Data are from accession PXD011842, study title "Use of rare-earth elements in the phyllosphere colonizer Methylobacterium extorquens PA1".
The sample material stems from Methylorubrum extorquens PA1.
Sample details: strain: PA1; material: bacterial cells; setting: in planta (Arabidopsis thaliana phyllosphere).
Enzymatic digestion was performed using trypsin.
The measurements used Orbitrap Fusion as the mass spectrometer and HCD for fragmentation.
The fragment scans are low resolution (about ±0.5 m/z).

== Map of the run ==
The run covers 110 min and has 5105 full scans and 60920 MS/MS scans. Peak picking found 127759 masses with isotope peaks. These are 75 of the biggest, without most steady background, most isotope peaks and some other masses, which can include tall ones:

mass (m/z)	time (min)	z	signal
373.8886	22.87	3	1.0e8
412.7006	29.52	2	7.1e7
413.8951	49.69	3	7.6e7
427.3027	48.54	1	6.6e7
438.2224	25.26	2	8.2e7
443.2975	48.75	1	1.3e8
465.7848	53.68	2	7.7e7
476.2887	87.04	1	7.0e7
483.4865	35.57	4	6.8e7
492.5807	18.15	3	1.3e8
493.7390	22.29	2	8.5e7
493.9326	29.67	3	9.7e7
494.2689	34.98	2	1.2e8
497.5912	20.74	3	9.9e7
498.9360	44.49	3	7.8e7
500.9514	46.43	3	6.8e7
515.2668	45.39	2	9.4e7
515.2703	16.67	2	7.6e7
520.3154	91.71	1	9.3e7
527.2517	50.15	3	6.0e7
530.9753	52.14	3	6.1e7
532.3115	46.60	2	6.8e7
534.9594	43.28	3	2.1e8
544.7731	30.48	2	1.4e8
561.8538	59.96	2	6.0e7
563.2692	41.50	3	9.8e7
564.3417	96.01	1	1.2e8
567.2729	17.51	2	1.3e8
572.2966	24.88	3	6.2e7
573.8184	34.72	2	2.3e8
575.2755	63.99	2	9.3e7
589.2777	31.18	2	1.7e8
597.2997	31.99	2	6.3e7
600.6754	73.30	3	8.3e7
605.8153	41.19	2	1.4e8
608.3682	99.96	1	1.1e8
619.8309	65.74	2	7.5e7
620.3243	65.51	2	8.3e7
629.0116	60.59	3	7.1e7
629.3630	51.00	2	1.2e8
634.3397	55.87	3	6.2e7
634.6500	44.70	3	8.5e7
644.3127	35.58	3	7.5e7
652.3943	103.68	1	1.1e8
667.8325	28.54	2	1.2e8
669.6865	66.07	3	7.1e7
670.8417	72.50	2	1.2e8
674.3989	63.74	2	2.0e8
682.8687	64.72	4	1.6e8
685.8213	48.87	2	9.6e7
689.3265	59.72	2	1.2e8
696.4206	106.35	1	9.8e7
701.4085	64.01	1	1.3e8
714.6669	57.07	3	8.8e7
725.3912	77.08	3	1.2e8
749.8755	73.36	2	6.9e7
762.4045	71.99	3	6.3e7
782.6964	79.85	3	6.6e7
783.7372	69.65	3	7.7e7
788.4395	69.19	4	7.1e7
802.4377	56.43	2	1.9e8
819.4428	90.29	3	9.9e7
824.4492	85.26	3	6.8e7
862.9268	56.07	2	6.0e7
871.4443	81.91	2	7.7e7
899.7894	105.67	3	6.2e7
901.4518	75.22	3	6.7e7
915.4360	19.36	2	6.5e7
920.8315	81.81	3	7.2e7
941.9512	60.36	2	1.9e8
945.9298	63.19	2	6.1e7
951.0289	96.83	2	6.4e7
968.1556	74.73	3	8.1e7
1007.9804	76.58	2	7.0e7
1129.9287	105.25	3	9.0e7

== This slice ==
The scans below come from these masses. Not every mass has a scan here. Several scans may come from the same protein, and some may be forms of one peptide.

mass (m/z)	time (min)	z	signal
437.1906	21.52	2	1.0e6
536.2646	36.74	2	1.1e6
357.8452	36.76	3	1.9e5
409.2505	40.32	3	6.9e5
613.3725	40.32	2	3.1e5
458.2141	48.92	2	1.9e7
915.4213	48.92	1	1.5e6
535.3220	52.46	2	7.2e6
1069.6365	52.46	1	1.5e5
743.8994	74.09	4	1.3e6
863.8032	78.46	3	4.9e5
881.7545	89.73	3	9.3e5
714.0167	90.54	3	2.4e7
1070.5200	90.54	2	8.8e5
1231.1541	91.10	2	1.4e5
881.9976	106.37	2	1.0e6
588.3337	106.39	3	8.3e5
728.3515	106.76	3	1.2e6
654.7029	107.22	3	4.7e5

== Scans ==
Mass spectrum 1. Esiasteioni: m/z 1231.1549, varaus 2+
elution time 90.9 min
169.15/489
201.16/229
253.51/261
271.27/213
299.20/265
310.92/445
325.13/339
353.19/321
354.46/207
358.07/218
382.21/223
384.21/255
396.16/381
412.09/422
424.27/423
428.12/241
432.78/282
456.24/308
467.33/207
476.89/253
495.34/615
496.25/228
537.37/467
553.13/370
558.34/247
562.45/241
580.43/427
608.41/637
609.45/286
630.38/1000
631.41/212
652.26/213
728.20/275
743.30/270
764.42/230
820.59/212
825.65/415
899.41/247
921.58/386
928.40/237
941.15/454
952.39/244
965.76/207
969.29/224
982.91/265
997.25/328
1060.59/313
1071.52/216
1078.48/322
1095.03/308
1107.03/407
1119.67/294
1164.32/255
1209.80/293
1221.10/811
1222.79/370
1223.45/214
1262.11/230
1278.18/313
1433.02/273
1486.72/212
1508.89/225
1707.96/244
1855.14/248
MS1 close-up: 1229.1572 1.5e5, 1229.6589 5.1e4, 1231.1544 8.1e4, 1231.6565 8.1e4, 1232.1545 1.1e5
Best match: APVGGIIFGSGDIEINAGYPTTAIK [fairly confident]
Source protein: Urease subunit beta (ureB, B7KRY3, Methylorubrum extorquens)
Peak identities:
630.38  y6
921.58  y9
825.65  y16++
169.15  b2
325.13  b4
382.21  b5
495.34  b6
608.41  b7
899.41  b10
1071.52  b12
467.33  a6
580.43  a7
496.25  b6 iso1
609.45  b7 iso1
631.41  y6 iso1

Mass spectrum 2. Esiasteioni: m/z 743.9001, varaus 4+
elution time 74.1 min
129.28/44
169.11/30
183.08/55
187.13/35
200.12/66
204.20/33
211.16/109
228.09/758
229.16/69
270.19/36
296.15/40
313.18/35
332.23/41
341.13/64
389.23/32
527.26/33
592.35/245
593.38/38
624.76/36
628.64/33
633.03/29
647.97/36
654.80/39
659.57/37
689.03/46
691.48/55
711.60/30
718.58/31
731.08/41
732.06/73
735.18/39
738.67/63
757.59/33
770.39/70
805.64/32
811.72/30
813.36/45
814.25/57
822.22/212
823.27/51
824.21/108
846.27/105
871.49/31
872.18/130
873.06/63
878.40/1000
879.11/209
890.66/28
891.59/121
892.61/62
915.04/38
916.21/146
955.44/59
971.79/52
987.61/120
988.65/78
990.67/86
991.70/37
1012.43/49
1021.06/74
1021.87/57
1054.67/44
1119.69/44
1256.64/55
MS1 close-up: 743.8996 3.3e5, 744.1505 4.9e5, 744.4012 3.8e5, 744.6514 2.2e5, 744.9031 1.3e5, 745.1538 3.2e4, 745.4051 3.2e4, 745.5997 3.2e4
Best match: LNIPATTALRFEPGDEKEVSLVPYQGK [confident]
Source protein: Urease subunit beta (ureB, B7KRY3, Methylorubrum extorquens)
Peak identities:
204.20  y2
332.23  y3
592.35  y5
691.48  y6
891.59  y8
990.67  y9
1119.69  y10
822.22  y22+++
846.27  y23+++
878.40  y24+++
916.21  y25+++
228.09  b2
341.13  b3
711.60  b7
187.13  y2-NH3
879.11  y16-H2O++
872.18  y24-H2O+++
211.16  b2-NH3
200.12  a2
313.18  a3
892.61  y8 iso1
991.70  y9 iso1

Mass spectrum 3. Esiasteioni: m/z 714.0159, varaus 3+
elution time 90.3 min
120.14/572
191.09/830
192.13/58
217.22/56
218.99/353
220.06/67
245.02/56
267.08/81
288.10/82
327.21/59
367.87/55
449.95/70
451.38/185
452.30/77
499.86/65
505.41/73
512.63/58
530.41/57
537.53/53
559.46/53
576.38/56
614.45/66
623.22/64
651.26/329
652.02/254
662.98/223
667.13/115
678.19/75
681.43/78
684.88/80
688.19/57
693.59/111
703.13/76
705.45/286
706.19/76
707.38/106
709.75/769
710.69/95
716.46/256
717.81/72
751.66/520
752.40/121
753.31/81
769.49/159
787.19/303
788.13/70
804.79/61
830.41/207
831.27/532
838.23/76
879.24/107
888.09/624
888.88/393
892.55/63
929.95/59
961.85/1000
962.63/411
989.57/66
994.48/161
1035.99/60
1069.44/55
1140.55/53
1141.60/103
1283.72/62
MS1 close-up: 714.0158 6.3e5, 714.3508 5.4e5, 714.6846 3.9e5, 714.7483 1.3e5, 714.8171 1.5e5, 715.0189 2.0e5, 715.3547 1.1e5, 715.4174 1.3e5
Best match: AFFDSAAEGLDDLAGSIERR [confident]
Source protein: Uncharacterized protein (TK0001_4452, A0A1P8QWA0, Methylorubrum extorquens)
Peak identities:
451.38  y8++
651.26  y12++
751.66  y14++
787.19  y15++
830.41  y16++
888.09  y17++
961.85  y18++
218.99  b2
505.41  b10++
1283.72  y12-H2O
191.09  a2
120.14  imm F

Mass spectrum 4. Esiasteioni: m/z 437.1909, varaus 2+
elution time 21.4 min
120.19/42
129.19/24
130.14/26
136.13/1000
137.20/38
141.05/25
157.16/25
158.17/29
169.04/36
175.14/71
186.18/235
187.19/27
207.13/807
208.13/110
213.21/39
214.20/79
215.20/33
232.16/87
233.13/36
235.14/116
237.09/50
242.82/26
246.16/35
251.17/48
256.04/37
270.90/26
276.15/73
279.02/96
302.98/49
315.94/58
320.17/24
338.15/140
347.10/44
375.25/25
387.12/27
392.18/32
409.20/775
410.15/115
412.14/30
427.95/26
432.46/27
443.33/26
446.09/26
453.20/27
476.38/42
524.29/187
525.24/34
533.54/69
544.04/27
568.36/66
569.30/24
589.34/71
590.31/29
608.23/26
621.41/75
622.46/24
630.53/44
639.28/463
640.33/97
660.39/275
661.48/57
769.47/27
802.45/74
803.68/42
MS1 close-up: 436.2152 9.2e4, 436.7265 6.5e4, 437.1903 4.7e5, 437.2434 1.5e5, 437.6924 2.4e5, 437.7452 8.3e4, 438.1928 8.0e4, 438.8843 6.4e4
Best match: AYDDYRA [confident]
Source protein: Uncharacterized protein (TK0001_4452, A0A1P8QWA0, Methylorubrum extorquens)
Peak identities:
246.16  y2
409.20  y3
524.29  y4
639.28  y5
802.45  y6
235.14  b2
392.18  y3-NH3
207.13  a2
136.13  imm Y
410.15  y3 iso1
525.24  y4 iso1
640.33  y5 iso1

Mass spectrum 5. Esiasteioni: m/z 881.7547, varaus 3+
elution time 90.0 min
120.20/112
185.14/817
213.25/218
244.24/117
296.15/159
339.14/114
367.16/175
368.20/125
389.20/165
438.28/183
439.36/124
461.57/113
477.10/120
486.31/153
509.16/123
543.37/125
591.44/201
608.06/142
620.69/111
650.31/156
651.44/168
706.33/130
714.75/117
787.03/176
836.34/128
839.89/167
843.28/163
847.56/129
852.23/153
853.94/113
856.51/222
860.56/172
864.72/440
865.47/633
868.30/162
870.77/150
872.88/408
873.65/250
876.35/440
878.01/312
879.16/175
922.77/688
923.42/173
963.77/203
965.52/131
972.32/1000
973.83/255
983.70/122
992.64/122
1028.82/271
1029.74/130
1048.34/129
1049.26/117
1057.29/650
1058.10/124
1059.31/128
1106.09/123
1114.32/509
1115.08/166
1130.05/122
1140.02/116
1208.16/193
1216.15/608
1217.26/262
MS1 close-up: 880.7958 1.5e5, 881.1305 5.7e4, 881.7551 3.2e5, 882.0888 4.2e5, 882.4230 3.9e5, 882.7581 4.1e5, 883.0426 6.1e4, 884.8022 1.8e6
Best match: VLGFNGLVDGWVGDETYDDYRPR [confident]
Source protein: Urease subunit beta (ureB, B7KRY3, Methylorubrum extorquens)
Peak identities:
591.44  y4
706.33  y5
543.37  y8++
608.06  y9++
836.34  y13++
864.72  y14++
922.77  y15++
972.32  y16++
1028.82  y17++
1057.29  y18++
1114.32  y19++
1216.15  y21++
213.25  b2
185.14  a2
120.20  imm F

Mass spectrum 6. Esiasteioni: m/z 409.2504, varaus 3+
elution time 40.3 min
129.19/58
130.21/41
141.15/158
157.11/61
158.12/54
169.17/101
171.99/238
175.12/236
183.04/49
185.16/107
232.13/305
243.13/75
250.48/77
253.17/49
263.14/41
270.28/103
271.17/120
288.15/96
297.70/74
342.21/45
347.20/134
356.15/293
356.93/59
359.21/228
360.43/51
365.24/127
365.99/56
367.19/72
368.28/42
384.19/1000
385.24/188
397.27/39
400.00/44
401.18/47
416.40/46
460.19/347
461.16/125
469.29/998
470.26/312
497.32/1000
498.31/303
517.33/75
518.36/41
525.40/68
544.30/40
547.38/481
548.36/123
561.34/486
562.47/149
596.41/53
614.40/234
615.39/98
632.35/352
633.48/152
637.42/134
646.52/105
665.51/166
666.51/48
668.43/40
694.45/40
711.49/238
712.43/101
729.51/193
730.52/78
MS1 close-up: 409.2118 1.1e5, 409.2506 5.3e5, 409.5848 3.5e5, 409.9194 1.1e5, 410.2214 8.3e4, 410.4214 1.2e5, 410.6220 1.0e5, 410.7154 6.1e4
Best match: RLNIPATTALR [confident]
Source protein: Urease subunit beta (ureB, B7KRY3, Methylorubrum extorquens)
Peak identities:
175.12  y1
288.15  y2
359.21  y3
460.19  y4
561.34  y5
632.35  y6
729.51  y7
365.24  y7++
384.19  b3
497.32  b4
297.70  b5++
665.51  b6
157.11  y1-H2O
271.17  y2-NH3
342.21  y3-NH3
544.30  y5-NH3
614.40  y6-H2O
253.17  b2-NH3
367.19  b3-NH3
129.19  a1
270.28  b2 or y2-H2O
356.15  a3 or y7-H2O++
385.24  b3 iso1
461.16  y4 iso1
498.31  b4 iso1
562.47  y5 iso1
615.39  y6-H2O iso1
633.48  y6 iso1
666.51  b6 iso1
730.52  y7 iso1

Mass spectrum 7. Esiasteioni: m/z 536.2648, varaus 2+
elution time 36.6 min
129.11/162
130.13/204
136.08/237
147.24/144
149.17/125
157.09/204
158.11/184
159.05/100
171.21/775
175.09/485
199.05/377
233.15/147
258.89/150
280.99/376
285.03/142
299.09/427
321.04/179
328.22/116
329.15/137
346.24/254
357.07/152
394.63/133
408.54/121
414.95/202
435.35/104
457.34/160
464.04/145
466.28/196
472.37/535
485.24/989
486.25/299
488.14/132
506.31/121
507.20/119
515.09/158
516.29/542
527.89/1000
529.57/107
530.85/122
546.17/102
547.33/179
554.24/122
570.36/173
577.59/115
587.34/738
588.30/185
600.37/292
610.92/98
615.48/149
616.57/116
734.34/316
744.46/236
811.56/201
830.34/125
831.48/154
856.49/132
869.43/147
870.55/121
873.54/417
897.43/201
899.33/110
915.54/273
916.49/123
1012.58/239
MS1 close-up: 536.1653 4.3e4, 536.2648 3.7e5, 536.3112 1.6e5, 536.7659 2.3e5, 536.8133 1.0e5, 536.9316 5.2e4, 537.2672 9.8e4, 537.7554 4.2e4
Best match: RSLDDFYR [confident]
Source protein: Uncharacterized protein (TK0001_4452, A0A1P8QWA0, Methylorubrum extorquens)
Peak identities:
175.09  y1
485.24  y3
600.37  y4
414.95  y6++
915.54  y7
357.07  b3
472.37  b4
587.34  b5
734.34  b6
897.43  b7
157.09  y1-H2O
570.36  b5-NH3
129.11  a1
329.15  a3
136.08  imm Y
486.25  y3 iso1
588.30  b5 iso1
916.49  y7 iso1

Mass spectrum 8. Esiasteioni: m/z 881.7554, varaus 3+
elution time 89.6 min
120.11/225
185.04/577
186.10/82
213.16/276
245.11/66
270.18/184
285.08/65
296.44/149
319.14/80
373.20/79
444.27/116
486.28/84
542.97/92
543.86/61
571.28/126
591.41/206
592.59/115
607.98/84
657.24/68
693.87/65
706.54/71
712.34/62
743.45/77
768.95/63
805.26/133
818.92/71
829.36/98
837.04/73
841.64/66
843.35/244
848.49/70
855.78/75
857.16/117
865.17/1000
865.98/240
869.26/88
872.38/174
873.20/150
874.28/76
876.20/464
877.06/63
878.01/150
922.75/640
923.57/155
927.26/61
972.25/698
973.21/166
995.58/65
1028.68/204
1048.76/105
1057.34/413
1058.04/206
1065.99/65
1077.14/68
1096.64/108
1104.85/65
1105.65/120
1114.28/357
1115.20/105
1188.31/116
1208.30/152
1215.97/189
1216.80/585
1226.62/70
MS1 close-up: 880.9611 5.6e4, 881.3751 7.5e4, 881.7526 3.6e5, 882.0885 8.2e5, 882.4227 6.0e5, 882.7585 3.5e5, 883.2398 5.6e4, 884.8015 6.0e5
The same precursor as scan 5 and at about the same time. The peaks in common include scan 5's y9++, y14++, y15++, y16++, y17++, y18++, y19++ and y21++.
Best match: VLGFNGLVDGWVGDETYDDYRPR [confident]
Source protein: Urease subunit beta (ureB, B7KRY3, Methylorubrum extorquens)
Peak identities:
591.41  y4
296.44  y4++
607.98  y9++
693.87  y11++
743.45  y12++
865.17  y14++
922.75  y15++
972.25  y16++
1028.68  y17++
1057.34  y18++
1114.28  y19++
1215.97  y21++
213.16  b2
270.18  b3
185.04  a2
120.11  imm F

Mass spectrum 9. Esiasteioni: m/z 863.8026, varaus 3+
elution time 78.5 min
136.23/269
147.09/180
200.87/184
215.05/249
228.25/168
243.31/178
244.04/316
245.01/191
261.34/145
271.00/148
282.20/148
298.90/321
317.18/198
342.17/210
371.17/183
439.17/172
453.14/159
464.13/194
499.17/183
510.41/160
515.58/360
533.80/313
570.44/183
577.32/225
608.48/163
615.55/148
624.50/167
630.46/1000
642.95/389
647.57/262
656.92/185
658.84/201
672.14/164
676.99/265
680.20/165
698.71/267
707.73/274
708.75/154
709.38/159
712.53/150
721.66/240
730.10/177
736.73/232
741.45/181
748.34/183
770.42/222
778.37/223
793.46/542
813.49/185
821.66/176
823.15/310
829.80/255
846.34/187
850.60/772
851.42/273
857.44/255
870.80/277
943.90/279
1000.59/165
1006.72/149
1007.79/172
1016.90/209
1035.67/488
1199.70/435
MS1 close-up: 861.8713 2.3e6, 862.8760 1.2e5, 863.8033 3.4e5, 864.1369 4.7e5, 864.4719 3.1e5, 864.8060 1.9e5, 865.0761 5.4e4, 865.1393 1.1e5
Against scan 1, this peptide measures about 128.09 Da heavier. The peaks in common include scan 1's y6. Shifted by that mass: scan 1's b5 to 510.41 (b6 here), b12 to 1199.70 (b13 here).
Best match: KAPVGGIIFGSGDIEINAGYPTTAIK [fairly confident]
Source protein: Urease subunit beta (ureB, B7KRY3, Methylorubrum extorquens)
Peak identities:
147.09  y1
630.46  y6
793.46  y7
850.60  y8
1035.67  y10
510.41  b6
1199.70  b13
656.92  b14++
721.66  b15++
778.37  b16++
870.80  b18++
243.31  y2-NH3
712.53  b15-H2O++
136.23  imm Y
851.42  y8 iso1

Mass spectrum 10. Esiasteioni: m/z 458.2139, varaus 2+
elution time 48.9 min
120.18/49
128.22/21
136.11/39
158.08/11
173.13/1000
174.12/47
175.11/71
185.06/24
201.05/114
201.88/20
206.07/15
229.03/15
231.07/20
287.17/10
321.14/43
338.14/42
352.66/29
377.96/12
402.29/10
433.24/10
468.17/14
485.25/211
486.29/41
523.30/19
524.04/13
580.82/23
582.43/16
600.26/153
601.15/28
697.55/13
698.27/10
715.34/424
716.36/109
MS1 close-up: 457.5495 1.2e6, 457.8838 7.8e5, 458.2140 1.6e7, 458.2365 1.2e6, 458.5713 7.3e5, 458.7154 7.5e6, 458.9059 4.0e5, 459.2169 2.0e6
Compared with scan 7, the neutral mass is about 156.10 Da lighter. Shared peaks include scan 7's y1, y3 and y4. Shifted by that mass: that scan's b3 to 201.05 (b2 here).
Best match: SLDDFYR [confident]
Source protein: Uncharacterized protein (TK0001_4452, A0A1P8QWA0, Methylorubrum extorquens)
Peak identities:
175.11  y1
338.14  y2
485.25  y3
600.26  y4
715.34  y5
201.05  b2
321.14  y2-NH3
173.13  a2
120.18  imm F
136.11  imm Y
486.29  y3 iso1
601.15  y4 iso1
716.36  y5 iso1

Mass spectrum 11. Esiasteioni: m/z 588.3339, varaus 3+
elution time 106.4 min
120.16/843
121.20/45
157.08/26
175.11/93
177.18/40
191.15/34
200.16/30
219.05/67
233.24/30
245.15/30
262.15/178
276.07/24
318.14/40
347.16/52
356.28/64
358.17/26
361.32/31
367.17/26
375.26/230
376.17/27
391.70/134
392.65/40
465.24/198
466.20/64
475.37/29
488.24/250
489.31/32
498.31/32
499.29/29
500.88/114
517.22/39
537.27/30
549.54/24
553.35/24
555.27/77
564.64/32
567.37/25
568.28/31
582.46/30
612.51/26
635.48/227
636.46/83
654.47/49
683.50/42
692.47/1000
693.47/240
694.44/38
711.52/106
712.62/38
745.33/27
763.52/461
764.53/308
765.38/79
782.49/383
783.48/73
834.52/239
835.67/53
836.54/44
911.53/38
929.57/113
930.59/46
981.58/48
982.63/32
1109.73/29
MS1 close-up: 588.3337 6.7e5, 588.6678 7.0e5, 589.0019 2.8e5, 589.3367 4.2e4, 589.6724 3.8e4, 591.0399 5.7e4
Best match: SPVTVAVGAFAAGFLLSR [confident]
Source protein: Uncharacterized protein (TK0001_4452, A0A1P8QWA0, Methylorubrum extorquens)
Peak identities:
175.11  y1
262.15  y2
375.26  y3
488.24  y4
635.48  y5
692.47  y6
763.52  y7
834.52  y8
981.58  y9
1109.73  y11
654.47  b7
711.52  b8
782.49  b9
391.70  b9++
929.57  b10
465.24  b10++
500.88  b11++
911.53  b10-H2O
683.50  a8
120.16  imm F
376.17  y3 iso1
489.31  y4 iso1
712.62  b8 iso1
783.48  b9 iso1
835.67  y8 iso1
930.59  b10 iso1

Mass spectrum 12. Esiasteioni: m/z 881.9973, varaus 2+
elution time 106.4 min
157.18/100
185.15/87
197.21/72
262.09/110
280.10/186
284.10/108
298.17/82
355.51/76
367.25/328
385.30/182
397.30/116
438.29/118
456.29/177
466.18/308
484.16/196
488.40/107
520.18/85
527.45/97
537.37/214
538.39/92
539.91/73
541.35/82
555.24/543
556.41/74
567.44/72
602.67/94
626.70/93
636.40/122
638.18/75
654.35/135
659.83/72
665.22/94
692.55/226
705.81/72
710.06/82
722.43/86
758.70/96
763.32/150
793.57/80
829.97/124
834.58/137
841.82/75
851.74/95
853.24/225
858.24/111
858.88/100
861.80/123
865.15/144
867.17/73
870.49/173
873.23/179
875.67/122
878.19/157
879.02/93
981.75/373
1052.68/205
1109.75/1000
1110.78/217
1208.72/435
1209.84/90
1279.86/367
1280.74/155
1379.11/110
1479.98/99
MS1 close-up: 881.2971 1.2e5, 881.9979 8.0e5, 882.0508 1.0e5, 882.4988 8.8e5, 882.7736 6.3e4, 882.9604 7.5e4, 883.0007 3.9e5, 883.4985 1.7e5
The same neutral mass as scan 11, at another charge and at about the same time. Recurring here: scan 11's b7, y2, y4, y6, y7, y8, y9 and y11.
Best match: SPVTVAVGAFAAGFLLSR [confident]
Source protein: Uncharacterized protein (TK0001_4452, A0A1P8QWA0, Methylorubrum extorquens)
Peak identities:
262.09  y2
488.40  y4
692.55  y6
763.32  y7
834.58  y8
981.75  y9
1052.68  y10
1109.75  y11
1208.72  y12
1279.86  y13
1379.11  y14
1479.98  y15
185.15  b2
284.10  b3
385.30  b4
484.16  b5
555.24  b6
654.35  b7
367.25  b4-H2O
466.18  b5-H2O
537.37  b6-H2O
636.40  b7-H2O
456.29  a5
527.45  a6
157.18  a2 or y1-H2O
873.23  precursor-H2O++
538.39  b6-H2O iso1
556.41  b6 iso1
1209.84  y12 iso1
1280.74  y13 iso1

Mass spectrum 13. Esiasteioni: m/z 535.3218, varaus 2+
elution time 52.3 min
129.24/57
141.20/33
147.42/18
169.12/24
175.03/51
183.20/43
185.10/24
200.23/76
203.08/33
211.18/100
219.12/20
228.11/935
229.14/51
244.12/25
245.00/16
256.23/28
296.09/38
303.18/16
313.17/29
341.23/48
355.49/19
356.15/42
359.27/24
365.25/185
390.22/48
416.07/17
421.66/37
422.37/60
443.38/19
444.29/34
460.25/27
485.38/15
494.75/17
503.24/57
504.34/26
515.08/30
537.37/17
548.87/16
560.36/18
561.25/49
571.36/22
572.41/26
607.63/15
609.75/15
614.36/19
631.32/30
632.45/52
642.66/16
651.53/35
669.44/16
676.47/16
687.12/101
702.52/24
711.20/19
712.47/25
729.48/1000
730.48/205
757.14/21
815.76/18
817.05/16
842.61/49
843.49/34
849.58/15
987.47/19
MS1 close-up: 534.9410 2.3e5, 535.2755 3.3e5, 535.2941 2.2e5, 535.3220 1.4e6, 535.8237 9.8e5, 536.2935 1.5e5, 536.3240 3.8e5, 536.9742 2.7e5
Compared with scan 6, the neutral mass is about 156.10 Da lighter. Recurring here: scan 6's y1, y3, y4, y5, y6, y7 and y7++. Moved by the same mass: that scan's b3 to 228.11 (b2 here).
Best match: LNIPATTALR [confident]
Source protein: Urease subunit beta (ureB, B7KRY3, Methylorubrum extorquens)
Peak identities:
175.03  y1
359.27  y3
460.25  y4
561.25  y5
632.45  y6
729.48  y7
365.25  y7++
842.61  y8
228.11  b2
712.47  y7-NH3
211.18  b2-NH3
200.23  a2
313.17  a3
730.48  y7 iso1
843.49  y8 iso1

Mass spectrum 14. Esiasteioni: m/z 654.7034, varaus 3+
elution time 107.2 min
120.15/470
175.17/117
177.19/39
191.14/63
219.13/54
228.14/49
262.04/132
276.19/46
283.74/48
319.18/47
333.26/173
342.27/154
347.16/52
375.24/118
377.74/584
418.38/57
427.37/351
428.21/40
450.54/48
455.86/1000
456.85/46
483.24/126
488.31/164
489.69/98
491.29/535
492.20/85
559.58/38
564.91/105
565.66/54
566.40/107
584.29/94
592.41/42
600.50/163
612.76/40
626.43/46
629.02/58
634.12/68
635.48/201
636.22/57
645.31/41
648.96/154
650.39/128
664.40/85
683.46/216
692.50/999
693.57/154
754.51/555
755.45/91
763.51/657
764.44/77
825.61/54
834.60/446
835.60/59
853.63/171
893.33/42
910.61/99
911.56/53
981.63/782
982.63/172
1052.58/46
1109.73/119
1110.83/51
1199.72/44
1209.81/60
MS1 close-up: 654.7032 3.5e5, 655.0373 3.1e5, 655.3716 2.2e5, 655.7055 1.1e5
Against scan 12, this peptide measures about 199.11 Da heavier. The peaks in common include scan 12's y4, y6, y7, y8, y10 and y11. Shifted by that mass: that scan's b3 to 483.24 (b4 here), b4 to 584.29 (b5 here), b5 to 683.46 (b6 here), b6 to 754.51 (b7 here), b7 to 853.63 (b8 here).
Best match: [Carbamyl]-RSPVTVAVGAFAAGFLLSR [tentative]
Source protein: Uncharacterized protein (TK0001_4452, A0A1P8QWA0, Methylorubrum extorquens), if the peptide is right
Peak identities:
175.17  y1
375.24  y3
488.31  y4
635.48  y5
692.50  y6
763.51  y7
834.60  y8
1052.58  y10
1109.73  y11
483.24  b4
584.29  b5
683.46  b6
342.27  b6++
754.51  b7
377.74  b7++
853.63  b8
427.37  b8++
910.61  b9
455.86  b9++
564.91  b11++
1199.72  b12
600.50  b12++
636.22  b13++
664.40  b14++
566.40  b5-H2O
825.61  a8
491.29  y9++ or b10++
981.63  y9 or b10
648.96  precursor-H2O+++
120.15  imm F
693.57  y6 iso1
755.45  b7 iso1
764.44  y7 iso1
911.56  b9 iso1
1110.83  y11 iso1

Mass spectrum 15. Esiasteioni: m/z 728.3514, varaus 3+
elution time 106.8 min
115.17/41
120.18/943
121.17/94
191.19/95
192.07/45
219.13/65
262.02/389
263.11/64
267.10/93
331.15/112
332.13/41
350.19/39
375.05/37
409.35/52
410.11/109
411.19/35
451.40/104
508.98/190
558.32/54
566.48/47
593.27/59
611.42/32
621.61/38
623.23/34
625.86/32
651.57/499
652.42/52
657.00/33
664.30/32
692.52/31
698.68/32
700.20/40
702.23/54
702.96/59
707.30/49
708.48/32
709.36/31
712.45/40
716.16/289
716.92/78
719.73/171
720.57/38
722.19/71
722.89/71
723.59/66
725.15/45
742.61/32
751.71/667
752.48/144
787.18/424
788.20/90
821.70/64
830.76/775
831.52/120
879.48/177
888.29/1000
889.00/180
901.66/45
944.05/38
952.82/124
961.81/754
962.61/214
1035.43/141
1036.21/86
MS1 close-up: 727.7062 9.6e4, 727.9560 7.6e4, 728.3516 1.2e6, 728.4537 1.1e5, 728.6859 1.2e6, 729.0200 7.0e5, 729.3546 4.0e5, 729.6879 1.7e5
Compared with scan 3, the neutral mass is about 43.01 Da heavier. The peaks in common include scan 3's y8++, y12++, y14++, y15++, y16++, y17++ and y18++. Shifted by that mass: that scan's b2 to 262.02.
Best match: [Carbamyl]-AFFDSAAEGLDDLAGSIERR [leaning]
Source protein: Uncharacterized protein (TK0001_4452, A0A1P8QWA0, Methylorubrum extorquens), if the peptide is right
Peak identities:
331.15  y2
451.40  y8++
508.98  y9++
566.48  y10++
651.57  y12++
716.16  y13++
751.71  y14++
787.18  y15++
830.76  y16++
888.29  y17++
961.81  y18++
1035.43  y19++
115.17  b1
262.02  b2
952.82  y18-H2O++ or y18-NH3++
120.18  imm F

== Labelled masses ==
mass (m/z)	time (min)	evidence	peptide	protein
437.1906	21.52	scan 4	AYDDYRA	Uncharacterized protein (A0A1P8QWA0)
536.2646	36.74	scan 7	RSLDDFYR	Uncharacterized protein (A0A1P8QWA0)
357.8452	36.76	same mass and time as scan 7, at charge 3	RSLDDFYR	Uncharacterized protein (A0A1P8QWA0)
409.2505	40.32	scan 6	RLNIPATTALR	ureB
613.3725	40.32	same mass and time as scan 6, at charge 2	RLNIPATTALR	ureB
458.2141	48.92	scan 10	SLDDFYR	Uncharacterized protein (A0A1P8QWA0)
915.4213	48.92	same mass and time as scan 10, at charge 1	SLDDFYR	Uncharacterized protein (A0A1P8QWA0)
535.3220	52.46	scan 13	LNIPATTALR	ureB
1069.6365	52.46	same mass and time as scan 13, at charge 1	LNIPATTALR	ureB
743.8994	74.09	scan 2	LNIPATTALRFEPGDEKEVSLVPYQGK	ureB
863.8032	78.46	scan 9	KAPVGGIIFGSGDIEINAGYPTTAIK	ureB
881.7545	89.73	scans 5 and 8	VLGFNGLVDGWVGDETYDDYRPR	ureB
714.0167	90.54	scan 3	AFFDSAAEGLDDLAGSIERR	Uncharacterized protein (A0A1P8QWA0)
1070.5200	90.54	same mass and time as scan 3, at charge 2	AFFDSAAEGLDDLAGSIERR	Uncharacterized protein (A0A1P8QWA0)
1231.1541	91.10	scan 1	APVGGIIFGSGDIEINAGYPTTAIK	ureB
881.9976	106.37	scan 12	SPVTVAVGAFAAGFLLSR	Uncharacterized protein (A0A1P8QWA0)
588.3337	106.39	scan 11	SPVTVAVGAFAAGFLLSR	Uncharacterized protein (A0A1P8QWA0)
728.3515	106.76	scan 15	[Carbamyl]-AFFDSAAEGLDDLAGSIERR (uncertain)	Uncharacterized protein (A0A1P8QWA0), if the peptide is right
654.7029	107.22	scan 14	[Carbamyl]-RSPVTVAVGAFAAGFLLSR (uncertain)	Uncharacterized protein (A0A1P8QWA0), if the peptide is right

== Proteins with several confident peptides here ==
- Scans 1, 2, 5, 6, 8, 9 and 13: 6 peptides of Urease subunit beta (ureB, B7KRY3, Methylorubrum extorquens). These scans cover residues 7-32, 67-94 and 97-119 of its 136 residues.
- Scans 3, 4, 7, 10, 11 and 12: 5 peptides of Uncharacterized protein (TK0001_4452, A0A1P8QWA0, Methylorubrum extorquens). These scans cover residues 88-114, 123-140 and 153-159 of its 159 residues. Scans 14 and 15 may belong here too.